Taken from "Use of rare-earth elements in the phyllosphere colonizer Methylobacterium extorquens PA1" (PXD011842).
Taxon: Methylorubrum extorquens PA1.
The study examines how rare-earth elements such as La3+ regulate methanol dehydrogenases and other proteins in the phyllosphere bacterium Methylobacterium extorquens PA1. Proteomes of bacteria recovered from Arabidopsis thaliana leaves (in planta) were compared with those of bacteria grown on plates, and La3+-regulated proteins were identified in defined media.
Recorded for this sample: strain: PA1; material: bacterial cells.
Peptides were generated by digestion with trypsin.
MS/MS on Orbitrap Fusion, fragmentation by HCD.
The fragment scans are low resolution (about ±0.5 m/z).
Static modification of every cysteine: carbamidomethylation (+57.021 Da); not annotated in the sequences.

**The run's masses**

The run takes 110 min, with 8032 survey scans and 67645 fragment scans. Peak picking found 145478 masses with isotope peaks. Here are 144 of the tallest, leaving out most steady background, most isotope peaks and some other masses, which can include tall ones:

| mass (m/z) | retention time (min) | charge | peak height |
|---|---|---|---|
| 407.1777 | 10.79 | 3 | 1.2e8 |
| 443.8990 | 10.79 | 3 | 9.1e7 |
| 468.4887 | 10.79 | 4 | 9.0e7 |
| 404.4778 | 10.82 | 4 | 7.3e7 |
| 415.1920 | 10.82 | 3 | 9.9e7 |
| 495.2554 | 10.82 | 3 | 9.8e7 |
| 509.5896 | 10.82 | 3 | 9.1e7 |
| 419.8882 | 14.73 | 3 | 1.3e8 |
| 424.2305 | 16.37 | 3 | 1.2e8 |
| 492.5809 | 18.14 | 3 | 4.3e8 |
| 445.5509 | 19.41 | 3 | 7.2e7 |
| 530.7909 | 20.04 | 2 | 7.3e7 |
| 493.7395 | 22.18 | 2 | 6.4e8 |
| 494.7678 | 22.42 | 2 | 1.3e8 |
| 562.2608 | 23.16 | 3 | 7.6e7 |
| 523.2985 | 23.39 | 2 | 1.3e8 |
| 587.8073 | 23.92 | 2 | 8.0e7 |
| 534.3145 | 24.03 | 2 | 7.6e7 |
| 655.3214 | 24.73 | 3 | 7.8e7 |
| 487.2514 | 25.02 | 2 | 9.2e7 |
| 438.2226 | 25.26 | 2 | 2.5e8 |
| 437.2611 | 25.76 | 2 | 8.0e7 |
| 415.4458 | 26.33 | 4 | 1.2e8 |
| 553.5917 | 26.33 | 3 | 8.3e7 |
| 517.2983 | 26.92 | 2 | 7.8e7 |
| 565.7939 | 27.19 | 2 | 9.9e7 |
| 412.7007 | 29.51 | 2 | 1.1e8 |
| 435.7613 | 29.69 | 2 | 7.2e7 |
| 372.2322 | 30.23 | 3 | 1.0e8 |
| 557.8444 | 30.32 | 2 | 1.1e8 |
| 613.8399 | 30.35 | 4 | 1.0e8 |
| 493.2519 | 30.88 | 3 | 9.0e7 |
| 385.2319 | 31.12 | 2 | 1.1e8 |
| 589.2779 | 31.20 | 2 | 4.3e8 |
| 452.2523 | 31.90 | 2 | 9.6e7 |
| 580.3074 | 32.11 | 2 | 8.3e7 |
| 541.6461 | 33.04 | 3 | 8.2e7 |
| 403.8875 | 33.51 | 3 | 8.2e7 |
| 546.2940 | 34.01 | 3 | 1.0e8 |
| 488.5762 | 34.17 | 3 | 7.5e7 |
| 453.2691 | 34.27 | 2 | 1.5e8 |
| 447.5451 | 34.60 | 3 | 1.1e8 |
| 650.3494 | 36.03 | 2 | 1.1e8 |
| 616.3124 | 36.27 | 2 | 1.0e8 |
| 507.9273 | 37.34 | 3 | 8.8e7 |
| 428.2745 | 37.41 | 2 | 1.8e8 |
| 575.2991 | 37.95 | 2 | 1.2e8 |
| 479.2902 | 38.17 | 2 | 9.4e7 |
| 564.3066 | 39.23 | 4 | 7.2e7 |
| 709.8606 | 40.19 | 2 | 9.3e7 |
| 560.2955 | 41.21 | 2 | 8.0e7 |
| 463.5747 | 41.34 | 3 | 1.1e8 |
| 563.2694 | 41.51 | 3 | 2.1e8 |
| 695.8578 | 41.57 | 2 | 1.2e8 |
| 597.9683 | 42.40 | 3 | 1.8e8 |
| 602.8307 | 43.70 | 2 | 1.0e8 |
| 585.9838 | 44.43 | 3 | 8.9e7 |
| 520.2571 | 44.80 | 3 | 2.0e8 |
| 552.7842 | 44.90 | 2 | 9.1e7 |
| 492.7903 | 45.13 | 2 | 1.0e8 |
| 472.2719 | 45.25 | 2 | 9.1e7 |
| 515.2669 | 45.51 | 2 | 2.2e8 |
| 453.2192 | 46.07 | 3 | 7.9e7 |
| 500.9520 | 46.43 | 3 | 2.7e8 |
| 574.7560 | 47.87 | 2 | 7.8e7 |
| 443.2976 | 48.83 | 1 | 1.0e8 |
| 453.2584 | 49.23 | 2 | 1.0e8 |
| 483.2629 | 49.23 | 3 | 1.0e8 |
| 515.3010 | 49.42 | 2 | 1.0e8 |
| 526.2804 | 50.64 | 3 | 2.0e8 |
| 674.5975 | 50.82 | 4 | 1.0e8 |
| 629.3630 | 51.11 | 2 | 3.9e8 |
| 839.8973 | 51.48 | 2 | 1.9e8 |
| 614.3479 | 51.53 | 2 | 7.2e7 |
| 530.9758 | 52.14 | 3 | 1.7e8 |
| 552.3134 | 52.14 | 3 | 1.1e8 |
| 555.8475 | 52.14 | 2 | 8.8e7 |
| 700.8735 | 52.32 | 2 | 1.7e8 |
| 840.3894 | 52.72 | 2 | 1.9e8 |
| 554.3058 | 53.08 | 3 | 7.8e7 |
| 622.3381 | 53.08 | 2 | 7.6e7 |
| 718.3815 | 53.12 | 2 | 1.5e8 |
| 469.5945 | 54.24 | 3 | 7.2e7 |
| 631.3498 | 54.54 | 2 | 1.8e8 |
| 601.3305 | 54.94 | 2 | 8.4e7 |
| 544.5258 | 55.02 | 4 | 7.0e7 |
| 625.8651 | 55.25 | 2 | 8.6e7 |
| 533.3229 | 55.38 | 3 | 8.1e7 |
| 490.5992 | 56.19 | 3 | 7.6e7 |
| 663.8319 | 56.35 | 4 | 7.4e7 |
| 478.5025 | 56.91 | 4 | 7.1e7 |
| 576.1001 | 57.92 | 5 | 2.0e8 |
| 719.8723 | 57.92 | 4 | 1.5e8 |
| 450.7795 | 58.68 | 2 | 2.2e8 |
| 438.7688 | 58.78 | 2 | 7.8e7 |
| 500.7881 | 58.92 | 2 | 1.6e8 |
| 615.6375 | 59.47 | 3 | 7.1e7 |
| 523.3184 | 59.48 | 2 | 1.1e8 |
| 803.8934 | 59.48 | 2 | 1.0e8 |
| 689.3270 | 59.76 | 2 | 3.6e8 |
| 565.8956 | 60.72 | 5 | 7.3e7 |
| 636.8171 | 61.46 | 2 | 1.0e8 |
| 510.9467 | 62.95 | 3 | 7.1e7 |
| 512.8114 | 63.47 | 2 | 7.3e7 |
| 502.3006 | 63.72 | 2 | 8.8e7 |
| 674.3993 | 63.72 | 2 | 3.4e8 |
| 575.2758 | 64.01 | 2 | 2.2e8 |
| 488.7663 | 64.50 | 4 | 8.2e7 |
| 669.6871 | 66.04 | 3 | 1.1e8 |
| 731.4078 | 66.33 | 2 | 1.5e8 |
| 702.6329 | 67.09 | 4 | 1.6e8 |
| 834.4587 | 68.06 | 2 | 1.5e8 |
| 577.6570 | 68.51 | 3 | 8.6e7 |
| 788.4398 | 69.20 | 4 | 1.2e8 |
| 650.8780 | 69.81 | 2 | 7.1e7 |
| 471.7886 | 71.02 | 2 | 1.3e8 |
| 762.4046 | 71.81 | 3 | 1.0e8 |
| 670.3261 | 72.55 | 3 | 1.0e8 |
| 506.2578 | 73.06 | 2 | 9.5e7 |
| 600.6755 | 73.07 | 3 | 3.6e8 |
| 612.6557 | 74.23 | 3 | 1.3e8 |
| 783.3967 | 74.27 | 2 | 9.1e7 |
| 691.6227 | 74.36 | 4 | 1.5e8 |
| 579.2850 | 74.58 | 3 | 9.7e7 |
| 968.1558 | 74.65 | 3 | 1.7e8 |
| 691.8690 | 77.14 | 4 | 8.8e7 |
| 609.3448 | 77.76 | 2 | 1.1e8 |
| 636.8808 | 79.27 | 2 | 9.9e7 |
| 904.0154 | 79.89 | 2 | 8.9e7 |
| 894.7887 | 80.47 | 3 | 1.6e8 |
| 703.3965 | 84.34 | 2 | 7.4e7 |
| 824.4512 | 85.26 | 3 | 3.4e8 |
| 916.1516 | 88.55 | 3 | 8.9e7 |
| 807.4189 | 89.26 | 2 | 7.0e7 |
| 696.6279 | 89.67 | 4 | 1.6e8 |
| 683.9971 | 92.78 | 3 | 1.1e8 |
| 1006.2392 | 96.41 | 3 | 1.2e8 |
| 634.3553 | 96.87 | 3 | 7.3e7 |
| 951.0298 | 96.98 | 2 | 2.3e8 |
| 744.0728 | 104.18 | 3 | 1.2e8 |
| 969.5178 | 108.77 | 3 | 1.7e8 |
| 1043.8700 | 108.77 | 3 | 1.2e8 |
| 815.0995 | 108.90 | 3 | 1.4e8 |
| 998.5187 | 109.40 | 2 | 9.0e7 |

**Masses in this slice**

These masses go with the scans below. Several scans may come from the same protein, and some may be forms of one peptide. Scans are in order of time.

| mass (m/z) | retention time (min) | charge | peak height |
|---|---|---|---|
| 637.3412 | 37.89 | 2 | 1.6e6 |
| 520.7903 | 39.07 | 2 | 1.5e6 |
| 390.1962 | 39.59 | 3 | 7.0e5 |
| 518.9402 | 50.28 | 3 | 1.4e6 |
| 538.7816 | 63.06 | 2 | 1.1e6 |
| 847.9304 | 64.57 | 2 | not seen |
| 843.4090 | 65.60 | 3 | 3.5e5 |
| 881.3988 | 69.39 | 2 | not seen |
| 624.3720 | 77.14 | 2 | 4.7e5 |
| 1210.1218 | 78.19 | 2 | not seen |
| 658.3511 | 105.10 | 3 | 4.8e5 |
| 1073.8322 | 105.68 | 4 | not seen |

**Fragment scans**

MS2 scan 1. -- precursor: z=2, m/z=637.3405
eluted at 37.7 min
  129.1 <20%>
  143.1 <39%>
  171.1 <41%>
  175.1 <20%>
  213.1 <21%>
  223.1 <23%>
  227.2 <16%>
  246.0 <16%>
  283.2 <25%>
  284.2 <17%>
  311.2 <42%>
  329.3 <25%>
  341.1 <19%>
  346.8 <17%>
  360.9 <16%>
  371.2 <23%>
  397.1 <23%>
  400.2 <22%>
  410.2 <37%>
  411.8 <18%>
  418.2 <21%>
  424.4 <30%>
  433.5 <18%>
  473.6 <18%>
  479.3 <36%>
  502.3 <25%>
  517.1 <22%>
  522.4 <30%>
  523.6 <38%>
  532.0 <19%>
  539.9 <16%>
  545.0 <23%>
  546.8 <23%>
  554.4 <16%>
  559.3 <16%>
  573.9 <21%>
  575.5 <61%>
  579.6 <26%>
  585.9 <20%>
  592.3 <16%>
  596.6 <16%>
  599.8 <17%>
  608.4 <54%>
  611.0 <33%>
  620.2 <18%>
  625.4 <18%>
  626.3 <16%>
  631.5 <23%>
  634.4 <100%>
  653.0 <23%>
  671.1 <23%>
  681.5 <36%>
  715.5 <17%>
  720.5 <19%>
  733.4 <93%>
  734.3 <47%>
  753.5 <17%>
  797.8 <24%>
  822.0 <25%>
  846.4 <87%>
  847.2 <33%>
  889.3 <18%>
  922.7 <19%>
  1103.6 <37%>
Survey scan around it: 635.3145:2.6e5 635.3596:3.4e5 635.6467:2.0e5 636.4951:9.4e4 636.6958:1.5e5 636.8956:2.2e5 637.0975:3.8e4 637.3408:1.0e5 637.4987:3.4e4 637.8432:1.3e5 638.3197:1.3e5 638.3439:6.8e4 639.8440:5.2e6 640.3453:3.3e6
Explained peaks: y1 +R at 175.1 | y4 +GEG at 418.2 | y6 +SE at 634.4 | y7 +V at 733.4 | y8 +L at 846.4 | y9(2+) +V at 473.6 | y11 +GT at 1103.6 | b2 +VA at 171.1 | b4 +GT at 329.3 | b4-H2O at 311.2 | a2 at 143.1 | y4-H2O or a5 at 400.2 | y7 iso1 at 734.3
Call: VAGTVLVSEGEGR
Est. probability: 0.99

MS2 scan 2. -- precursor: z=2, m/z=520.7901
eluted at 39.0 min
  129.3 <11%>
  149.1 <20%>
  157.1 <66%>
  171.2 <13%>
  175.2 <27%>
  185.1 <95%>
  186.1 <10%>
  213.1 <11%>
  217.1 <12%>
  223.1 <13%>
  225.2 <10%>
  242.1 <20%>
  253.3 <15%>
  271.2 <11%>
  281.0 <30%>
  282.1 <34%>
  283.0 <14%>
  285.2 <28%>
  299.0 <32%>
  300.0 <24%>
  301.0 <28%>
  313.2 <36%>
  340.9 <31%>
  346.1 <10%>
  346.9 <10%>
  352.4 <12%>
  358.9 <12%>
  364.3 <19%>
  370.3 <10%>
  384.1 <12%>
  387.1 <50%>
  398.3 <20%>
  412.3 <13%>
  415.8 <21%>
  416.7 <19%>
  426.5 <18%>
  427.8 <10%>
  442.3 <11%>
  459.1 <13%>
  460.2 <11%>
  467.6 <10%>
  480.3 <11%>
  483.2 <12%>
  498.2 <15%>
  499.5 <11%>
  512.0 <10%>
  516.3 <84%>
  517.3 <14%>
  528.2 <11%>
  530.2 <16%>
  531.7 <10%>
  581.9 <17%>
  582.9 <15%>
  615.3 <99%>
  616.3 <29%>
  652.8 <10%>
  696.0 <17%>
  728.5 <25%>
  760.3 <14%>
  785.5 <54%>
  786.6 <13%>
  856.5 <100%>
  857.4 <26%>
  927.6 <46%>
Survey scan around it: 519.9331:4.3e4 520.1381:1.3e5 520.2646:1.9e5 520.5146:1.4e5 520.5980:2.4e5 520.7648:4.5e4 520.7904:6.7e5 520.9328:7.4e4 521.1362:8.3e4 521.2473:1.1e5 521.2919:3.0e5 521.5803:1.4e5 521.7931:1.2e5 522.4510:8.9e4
Explained peaks: y1 +R at 175.2 | y3 +PD at 387.1 | y4 +E at 516.3 | y5 +V at 615.3 | y6 +L at 728.5 | y7 +G at 785.5 | y8 +A at 856.5 | y9 +A at 927.6 | b2 +IA at 185.1 | b4 +AG at 313.2 | b5 +L at 426.5 | y4-H2O at 498.2 | a2 at 157.1 | a4 at 285.2 | p-H2O(2+) at 512.0 | y4 iso1 at 517.3 | y5 iso1 at 616.3 | y7 iso1 at 786.6 | y8 iso1 at 857.4
Call: IAAGLVEPDR
Est. probability: 0.99

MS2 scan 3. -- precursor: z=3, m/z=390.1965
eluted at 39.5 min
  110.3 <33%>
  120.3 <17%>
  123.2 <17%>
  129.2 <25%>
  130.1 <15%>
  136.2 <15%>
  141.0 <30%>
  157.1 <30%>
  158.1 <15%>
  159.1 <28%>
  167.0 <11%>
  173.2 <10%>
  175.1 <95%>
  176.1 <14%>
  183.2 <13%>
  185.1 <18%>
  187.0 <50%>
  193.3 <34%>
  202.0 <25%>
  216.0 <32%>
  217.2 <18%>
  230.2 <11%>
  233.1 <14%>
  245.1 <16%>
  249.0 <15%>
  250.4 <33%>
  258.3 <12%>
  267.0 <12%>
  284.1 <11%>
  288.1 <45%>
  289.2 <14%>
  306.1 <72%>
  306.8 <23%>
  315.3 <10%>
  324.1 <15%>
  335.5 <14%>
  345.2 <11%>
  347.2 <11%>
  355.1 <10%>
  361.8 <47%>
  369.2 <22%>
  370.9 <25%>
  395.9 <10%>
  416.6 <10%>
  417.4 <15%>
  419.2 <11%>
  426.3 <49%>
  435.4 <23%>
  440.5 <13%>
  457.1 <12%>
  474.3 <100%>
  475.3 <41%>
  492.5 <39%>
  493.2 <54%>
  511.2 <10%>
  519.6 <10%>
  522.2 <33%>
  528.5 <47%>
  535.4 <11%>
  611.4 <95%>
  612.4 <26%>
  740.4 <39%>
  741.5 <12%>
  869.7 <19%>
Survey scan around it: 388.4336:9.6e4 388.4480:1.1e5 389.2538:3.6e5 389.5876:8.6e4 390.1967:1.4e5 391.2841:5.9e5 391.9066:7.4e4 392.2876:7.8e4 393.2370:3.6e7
Explained peaks: y1 +R at 175.1 | y2 +L at 288.1 | y3 +W at 474.3 | y4 +H at 611.4 | y4(2+) at 306.1 | y5 +E at 740.4 | y5(2+) at 370.9 | y6(2+) +E at 435.4 | y7(2+) +D at 493.2 | y8(2+) +A at 528.5 | b2 +IA at 185.1 | y1-H2O or a2 at 157.1 | Imm-H at 110.3 | Imm-W at 159.1 | y3 iso1 at 475.3 | y4 iso1 at 612.4 | y5 iso1 at 741.5
Call: IADEEHWLR
Est. probability: 0.99

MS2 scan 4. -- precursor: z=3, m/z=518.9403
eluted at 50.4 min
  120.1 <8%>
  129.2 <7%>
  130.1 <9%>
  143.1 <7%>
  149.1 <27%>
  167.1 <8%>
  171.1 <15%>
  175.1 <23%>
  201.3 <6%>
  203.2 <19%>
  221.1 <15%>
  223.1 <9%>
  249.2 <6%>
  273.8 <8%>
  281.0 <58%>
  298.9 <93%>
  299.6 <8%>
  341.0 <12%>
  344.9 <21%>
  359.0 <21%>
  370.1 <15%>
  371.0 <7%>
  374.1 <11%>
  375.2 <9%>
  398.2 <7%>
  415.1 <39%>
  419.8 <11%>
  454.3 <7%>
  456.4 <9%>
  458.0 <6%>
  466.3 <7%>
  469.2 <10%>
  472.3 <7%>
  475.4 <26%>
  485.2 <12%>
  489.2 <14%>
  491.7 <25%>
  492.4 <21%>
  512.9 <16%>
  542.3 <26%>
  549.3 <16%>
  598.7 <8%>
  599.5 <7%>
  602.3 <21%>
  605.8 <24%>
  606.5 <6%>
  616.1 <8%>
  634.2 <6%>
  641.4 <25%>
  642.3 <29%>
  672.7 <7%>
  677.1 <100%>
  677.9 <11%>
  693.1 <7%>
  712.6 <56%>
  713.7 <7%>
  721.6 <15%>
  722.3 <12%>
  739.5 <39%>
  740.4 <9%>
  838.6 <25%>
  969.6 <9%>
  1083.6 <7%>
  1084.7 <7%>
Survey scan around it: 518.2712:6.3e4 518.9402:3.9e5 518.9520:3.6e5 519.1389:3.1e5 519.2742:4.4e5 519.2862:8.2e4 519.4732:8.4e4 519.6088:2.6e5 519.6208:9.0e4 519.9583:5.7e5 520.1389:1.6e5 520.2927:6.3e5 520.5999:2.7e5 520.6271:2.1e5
Explained peaks: y1 +R at 175.1 | y3 +QA at 374.1 | y4 +D at 489.2 | y5 +L at 602.3 | y6 +H at 739.5 | y7 +V at 838.6 | y7(2+) at 419.8 | y8 +M at 969.6 | y8(2+) at 485.2 | y9 +N at 1083.6 | y9(2+) at 542.3 | y10(2+) +L at 598.7 | y11(2+) +S at 642.3 | y12(2+) +T at 693.1 | y13(2+) +G at 721.6 | b2 +LG at 171.1 | b5 +TSL at 472.3 | y6-NH3 at 722.3 | y13-H2O(2+) at 712.6 | b5-H2O at 454.3 | a2 at 143.1 | y6 iso1 at 740.4
Call: LGTSLNMVHLDQAR
Est. probability: 0.99

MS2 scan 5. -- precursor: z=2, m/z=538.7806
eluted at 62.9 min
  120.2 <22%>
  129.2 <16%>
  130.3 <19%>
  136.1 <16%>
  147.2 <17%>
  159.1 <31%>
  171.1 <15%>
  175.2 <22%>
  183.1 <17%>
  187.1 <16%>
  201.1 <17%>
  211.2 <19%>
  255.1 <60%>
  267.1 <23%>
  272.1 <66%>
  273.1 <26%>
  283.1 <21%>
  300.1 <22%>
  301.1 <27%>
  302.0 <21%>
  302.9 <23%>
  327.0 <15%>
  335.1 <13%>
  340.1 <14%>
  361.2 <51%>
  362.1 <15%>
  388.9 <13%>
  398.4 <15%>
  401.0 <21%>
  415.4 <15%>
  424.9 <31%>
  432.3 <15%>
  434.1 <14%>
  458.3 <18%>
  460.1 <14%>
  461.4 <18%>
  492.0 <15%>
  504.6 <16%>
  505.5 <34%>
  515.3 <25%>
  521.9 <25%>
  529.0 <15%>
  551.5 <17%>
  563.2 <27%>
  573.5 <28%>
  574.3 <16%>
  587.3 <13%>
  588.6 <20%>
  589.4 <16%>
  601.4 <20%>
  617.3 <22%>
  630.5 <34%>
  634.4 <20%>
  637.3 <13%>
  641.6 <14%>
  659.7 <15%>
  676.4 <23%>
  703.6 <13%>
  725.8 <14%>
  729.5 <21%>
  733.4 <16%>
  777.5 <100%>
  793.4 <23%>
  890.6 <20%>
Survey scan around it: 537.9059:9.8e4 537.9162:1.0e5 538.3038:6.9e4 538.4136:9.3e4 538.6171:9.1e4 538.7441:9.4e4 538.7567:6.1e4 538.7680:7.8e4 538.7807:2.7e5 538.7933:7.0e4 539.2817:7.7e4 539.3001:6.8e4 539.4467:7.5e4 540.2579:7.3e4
Explained peaks: y1 +R at 175.2 | y3 +MQ at 434.1 | y4 +E at 563.2 | y5 +L at 676.4 | y6 +T at 777.5 | y7 +L at 890.6 | b2 +WL at 300.1 | b3 +T at 401.0 | a2 at 272.1
Call: WLTLEMQR
Est. probability: 0.99

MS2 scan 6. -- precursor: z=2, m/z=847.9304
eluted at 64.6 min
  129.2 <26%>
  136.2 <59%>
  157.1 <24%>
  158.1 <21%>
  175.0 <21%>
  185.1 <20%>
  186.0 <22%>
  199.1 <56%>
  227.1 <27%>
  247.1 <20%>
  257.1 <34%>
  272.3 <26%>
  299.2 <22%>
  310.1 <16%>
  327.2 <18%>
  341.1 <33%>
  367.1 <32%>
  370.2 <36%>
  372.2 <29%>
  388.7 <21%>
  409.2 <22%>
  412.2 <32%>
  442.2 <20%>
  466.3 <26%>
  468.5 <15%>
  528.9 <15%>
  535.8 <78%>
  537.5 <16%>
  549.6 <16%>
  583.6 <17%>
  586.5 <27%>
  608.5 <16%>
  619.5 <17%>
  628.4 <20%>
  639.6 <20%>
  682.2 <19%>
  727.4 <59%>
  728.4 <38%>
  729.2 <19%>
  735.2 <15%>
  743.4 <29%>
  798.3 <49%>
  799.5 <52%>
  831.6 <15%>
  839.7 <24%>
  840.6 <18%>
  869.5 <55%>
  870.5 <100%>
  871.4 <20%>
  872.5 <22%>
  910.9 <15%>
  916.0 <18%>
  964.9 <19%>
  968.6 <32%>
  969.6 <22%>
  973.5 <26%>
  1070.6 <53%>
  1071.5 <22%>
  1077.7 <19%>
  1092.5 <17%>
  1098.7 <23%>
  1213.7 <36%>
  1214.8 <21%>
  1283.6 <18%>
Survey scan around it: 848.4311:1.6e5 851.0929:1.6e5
Explained peaks: y1 +R at 175.0 | y3 +YA at 409.2 | y7 at 798.3 | y8 +A at 869.5 | y9 +V at 968.6 | y12 +ADE at 1283.6 | b2 +LI at 227.1 | b3 +N at 341.1 | b4 +A at 412.2 | y1-H2O at 157.1 | b5-NH3 at 466.3 | a2 at 199.1 | y6 or b7 at 727.4 | Imm-Y at 136.2 | y9 iso1 at 969.6
Call: LINAADEVAAGNFYAR
Est. probability: 0.99

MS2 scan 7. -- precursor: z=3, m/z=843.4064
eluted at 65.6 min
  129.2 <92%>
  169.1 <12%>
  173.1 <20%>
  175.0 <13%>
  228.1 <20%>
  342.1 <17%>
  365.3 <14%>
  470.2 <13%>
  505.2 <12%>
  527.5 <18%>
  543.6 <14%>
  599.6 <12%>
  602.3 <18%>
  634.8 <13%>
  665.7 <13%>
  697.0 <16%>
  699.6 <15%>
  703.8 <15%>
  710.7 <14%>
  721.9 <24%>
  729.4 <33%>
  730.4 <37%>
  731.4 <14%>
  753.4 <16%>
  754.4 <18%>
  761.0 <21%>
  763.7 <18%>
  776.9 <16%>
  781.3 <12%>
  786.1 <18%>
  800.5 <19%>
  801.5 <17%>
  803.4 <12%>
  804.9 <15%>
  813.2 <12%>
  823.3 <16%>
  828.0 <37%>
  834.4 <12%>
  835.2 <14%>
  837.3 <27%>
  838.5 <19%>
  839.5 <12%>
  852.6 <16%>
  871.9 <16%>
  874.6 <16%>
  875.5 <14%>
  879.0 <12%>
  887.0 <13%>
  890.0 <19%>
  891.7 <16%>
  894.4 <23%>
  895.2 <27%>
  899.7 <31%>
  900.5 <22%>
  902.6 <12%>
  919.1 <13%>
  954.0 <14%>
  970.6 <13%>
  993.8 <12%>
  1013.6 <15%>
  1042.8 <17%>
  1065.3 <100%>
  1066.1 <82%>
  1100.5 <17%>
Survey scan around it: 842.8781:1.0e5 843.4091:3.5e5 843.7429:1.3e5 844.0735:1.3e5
Explained peaks: no ion series assigned
Call: none found

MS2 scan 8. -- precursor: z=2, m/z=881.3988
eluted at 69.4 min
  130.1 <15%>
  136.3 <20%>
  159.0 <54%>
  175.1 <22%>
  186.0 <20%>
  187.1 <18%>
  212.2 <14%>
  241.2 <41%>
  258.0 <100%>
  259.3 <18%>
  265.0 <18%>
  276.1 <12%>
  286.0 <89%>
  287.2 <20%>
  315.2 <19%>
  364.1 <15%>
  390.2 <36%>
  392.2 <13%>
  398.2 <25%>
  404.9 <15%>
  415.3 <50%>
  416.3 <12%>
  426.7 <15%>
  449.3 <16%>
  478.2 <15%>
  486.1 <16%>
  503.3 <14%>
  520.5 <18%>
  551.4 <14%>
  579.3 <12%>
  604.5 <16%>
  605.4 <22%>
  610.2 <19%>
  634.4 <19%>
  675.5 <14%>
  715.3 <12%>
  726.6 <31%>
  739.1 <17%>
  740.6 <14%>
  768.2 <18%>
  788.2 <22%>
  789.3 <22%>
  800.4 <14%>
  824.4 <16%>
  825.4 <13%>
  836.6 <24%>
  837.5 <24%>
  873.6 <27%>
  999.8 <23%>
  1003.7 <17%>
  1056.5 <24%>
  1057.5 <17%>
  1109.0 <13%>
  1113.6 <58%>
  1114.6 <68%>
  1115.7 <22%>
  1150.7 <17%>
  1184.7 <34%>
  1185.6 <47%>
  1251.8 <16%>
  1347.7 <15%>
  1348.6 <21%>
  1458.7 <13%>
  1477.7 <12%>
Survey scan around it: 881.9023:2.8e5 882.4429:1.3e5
Explained peaks: y1 +R at 175.1 | y3 +SQ at 390.2 | y4 +L at 503.3 | y5 +M at 634.4 | y7 +SD at 836.6 | y9 +GY at 1056.5 | y10 +G at 1113.6 | y11 +A at 1184.7 | y12 +Y at 1347.7 | y13(2+) +E at 739.1 | b2 +WV at 286.0 | b3 +E at 415.3 | y13-H2O at 1458.7 | a2 at 258.0 | Imm-Y at 136.3 | b3 iso1 at 416.3 | y9 iso1 at 1057.5
Call: WVEYAGGYSDMLSQR
Est. probability: 0.99

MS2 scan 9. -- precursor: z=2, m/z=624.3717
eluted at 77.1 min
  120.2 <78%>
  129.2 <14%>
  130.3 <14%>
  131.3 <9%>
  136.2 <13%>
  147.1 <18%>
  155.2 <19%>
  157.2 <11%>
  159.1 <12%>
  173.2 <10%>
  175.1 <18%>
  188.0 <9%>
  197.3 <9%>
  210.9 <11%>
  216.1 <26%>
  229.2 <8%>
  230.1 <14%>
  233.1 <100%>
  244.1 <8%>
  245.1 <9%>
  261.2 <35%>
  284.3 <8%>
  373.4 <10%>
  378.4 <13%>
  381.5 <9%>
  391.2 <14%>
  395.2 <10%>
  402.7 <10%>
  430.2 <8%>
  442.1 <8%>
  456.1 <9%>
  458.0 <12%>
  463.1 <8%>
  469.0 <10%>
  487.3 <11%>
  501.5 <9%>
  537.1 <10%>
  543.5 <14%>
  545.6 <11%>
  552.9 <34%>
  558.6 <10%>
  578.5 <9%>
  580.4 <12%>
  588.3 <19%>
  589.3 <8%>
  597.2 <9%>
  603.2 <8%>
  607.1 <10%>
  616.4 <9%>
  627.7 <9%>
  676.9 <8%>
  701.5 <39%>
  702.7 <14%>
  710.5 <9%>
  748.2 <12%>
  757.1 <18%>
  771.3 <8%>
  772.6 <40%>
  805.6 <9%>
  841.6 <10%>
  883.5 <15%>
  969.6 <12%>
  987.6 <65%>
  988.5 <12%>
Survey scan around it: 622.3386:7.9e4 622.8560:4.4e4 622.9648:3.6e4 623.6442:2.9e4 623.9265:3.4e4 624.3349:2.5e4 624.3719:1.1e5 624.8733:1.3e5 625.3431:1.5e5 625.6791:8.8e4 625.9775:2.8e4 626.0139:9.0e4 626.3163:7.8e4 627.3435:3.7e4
Explained peaks: y1 +K at 147.1 | y4 +NIL at 487.3 | y5 +T at 588.3 | y6 +L at 701.5 | y7 +A at 772.6 | y9 +SQ at 987.6 | b2 +LF at 261.2 | y8-NH3 at 883.5 | a2 at 233.1 | Imm-F at 120.2 | y5 iso1 at 589.3
Call: LFSQALTNILK
Est. probability: 0.99

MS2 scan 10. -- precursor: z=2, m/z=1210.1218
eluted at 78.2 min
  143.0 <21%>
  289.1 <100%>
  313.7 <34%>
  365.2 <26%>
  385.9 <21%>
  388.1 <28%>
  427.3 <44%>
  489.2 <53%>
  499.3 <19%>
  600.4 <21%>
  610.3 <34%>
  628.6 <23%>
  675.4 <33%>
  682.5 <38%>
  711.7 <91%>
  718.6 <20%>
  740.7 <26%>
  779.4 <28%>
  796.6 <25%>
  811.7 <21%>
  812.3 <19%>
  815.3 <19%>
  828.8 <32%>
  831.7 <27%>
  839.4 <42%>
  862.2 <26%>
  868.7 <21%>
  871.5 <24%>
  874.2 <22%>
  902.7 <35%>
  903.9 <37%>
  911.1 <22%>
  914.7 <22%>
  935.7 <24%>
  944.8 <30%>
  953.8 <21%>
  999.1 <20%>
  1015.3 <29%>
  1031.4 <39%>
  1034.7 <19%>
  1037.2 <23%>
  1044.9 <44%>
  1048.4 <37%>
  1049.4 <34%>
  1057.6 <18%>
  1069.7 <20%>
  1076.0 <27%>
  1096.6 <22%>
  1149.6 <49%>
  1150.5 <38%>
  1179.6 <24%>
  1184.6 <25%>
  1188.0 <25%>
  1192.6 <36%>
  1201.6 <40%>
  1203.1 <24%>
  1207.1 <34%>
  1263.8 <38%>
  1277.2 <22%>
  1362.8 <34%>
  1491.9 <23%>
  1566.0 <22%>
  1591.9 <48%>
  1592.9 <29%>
Explained peaks: y3 +GGR at 289.1 | y4 +V at 388.1 | y5 +T at 489.2 | y7 +SV at 675.4 | y12 at 1048.4 | y13 +T at 1149.6 | y17 at 1591.9 | y17(2+) at 796.6 | b7-H2O at 610.3 | a2 at 143.0 | a7 at 600.4 | y13 iso1 at 1150.5 | y17 iso1 at 1592.9
Call: AVLEGSATVTEVLTGGSGDSVTVGGR
Est. probability: 0.90

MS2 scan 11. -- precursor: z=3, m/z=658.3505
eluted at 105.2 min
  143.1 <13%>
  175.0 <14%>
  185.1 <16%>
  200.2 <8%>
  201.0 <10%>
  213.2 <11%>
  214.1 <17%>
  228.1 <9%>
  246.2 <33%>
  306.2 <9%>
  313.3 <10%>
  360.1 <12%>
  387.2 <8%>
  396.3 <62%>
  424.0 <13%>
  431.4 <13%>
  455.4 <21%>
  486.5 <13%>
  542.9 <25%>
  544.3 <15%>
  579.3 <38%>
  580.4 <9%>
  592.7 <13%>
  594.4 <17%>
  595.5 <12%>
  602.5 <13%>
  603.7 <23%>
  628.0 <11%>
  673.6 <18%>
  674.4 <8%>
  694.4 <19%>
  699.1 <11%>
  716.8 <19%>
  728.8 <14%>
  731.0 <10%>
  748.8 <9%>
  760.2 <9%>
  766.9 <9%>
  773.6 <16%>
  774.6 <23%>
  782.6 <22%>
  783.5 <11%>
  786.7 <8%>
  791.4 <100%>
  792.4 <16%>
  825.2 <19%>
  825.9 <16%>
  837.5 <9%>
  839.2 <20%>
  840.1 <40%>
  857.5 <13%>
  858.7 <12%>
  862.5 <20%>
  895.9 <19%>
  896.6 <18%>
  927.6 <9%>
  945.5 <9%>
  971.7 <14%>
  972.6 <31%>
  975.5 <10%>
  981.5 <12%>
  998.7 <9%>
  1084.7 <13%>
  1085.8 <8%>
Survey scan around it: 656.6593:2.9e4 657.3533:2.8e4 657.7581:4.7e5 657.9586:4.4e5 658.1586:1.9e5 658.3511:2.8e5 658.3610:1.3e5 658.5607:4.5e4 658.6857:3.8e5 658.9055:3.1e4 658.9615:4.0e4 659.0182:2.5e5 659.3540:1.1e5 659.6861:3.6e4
Explained peaks: y2 +MR at 306.2 | y5 +SGE at 579.3 | y6 +D at 694.4 | y7 +P at 791.4 | y7(2+) at 396.3 | y8 +A at 862.5 | y9 +L at 975.5 | b9 at 927.6 | b10 +A at 998.7 | b2-H2O at 185.1 | y1 or a2 at 175.0 | y5 iso1 at 580.4 | y7 iso1 at 792.4
Call: TTLINLLTGALAPDSGEMR
Est. probability: 0.99

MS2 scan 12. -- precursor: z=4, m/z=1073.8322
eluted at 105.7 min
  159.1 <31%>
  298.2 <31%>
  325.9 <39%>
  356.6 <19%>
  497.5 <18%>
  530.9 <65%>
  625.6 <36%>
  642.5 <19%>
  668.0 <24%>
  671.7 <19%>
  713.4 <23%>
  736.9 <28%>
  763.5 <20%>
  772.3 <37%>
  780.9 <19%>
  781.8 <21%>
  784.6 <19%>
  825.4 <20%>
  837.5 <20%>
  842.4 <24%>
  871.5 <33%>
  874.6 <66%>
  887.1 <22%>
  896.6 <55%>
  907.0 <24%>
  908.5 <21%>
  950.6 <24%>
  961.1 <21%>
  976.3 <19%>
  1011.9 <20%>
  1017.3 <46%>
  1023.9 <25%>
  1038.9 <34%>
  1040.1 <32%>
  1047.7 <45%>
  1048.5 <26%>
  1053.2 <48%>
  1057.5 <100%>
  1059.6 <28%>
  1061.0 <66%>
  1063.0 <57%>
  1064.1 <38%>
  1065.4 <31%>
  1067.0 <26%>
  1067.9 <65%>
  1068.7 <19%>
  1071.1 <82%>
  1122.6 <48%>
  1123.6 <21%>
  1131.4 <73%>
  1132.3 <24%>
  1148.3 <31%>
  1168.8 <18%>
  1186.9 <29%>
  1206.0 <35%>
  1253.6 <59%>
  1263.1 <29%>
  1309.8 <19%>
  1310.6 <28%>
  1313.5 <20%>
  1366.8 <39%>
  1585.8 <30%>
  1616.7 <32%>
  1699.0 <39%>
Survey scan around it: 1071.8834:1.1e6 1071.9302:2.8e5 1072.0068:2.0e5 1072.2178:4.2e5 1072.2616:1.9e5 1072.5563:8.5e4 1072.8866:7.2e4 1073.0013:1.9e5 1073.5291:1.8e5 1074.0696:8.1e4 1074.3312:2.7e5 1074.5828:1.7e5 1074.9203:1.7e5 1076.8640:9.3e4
Explained peaks: y7 at 874.6 | y8(2+) +W at 530.9 | y14 at 1699.0 | y15(2+) +L at 907.0 | y19(2+) at 1131.4 | y21(2+) +DE at 1253.6 | y22(2+) +L at 1309.8 | y27(2+) at 1585.8 | y27(3+) at 1057.5 | b7(2+) at 356.6 | b8 +L at 825.4 | b9 +A at 896.6 | b10(2+) +P at 497.5 | b11 +E at 1122.6 | b13(2+) +PD at 668.0 | b15(2+) +IL at 780.9 | b16(2+) +L at 837.5 | b30(2+) at 1616.7 | y20-H2O(2+) at 1186.9 | Imm-W at 159.1 | b11 iso1 at 1123.6
Call: RTALAQALAPEPDILLLDEPTNHLDLPAIEWLESELKR at M+1
Est. probability: 0.80
Runners-up: RTALAQALAPEPDILLLDEPTN[Deamidated]HLDLPAIEWLESELKR (0.10)

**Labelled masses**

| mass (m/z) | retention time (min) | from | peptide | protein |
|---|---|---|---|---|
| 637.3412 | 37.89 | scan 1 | VAGTVLVSEGEGR | uup |
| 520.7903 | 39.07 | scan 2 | IAAGLVEPDR | uup |
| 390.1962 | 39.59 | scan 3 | IADEEHWLR | uup |
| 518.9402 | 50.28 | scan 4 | LGTSLNMVHLDQAR | uup |
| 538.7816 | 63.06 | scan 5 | WLTLEMQR | uup |
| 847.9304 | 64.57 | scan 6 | LINAADEVAAGNFYAR | ntrY |
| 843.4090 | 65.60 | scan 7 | no label | - |
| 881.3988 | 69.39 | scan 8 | WVEYAGGYSDMLSQR | uup |
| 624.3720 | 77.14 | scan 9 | LFSQALTNILK | ntrY |
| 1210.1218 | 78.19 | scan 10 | AVLEGSATVTEVLTGGSGDSVTVGGR | uup |
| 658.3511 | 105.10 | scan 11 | TTLINLLTGALAPDSGEMR | uup |
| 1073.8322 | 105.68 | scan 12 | RTALAQALAPEPDILLLDEPTNHLDLPAIEWLESELKR at M+1 (uncertain) | uup |

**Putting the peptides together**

- Scans 1, 2, 3, 4, 5, 8, 10, 11 and 12: 9 peptides of ATP-binding protein Uup (uup, A0AAX3W9Y0, Methylorubrum extorquens). These scans cover residues 51-60, 128-165, 227-235, 323-381, 468-495 and 595-602 of its 607 residues.
- Scans 6 and 9: 2 peptides of histidine kinase (ntrY, A0A2N9AQD1, Methylorubrum extorquens). These scans cover residues 346-361 and 638-648 of its 800 residues.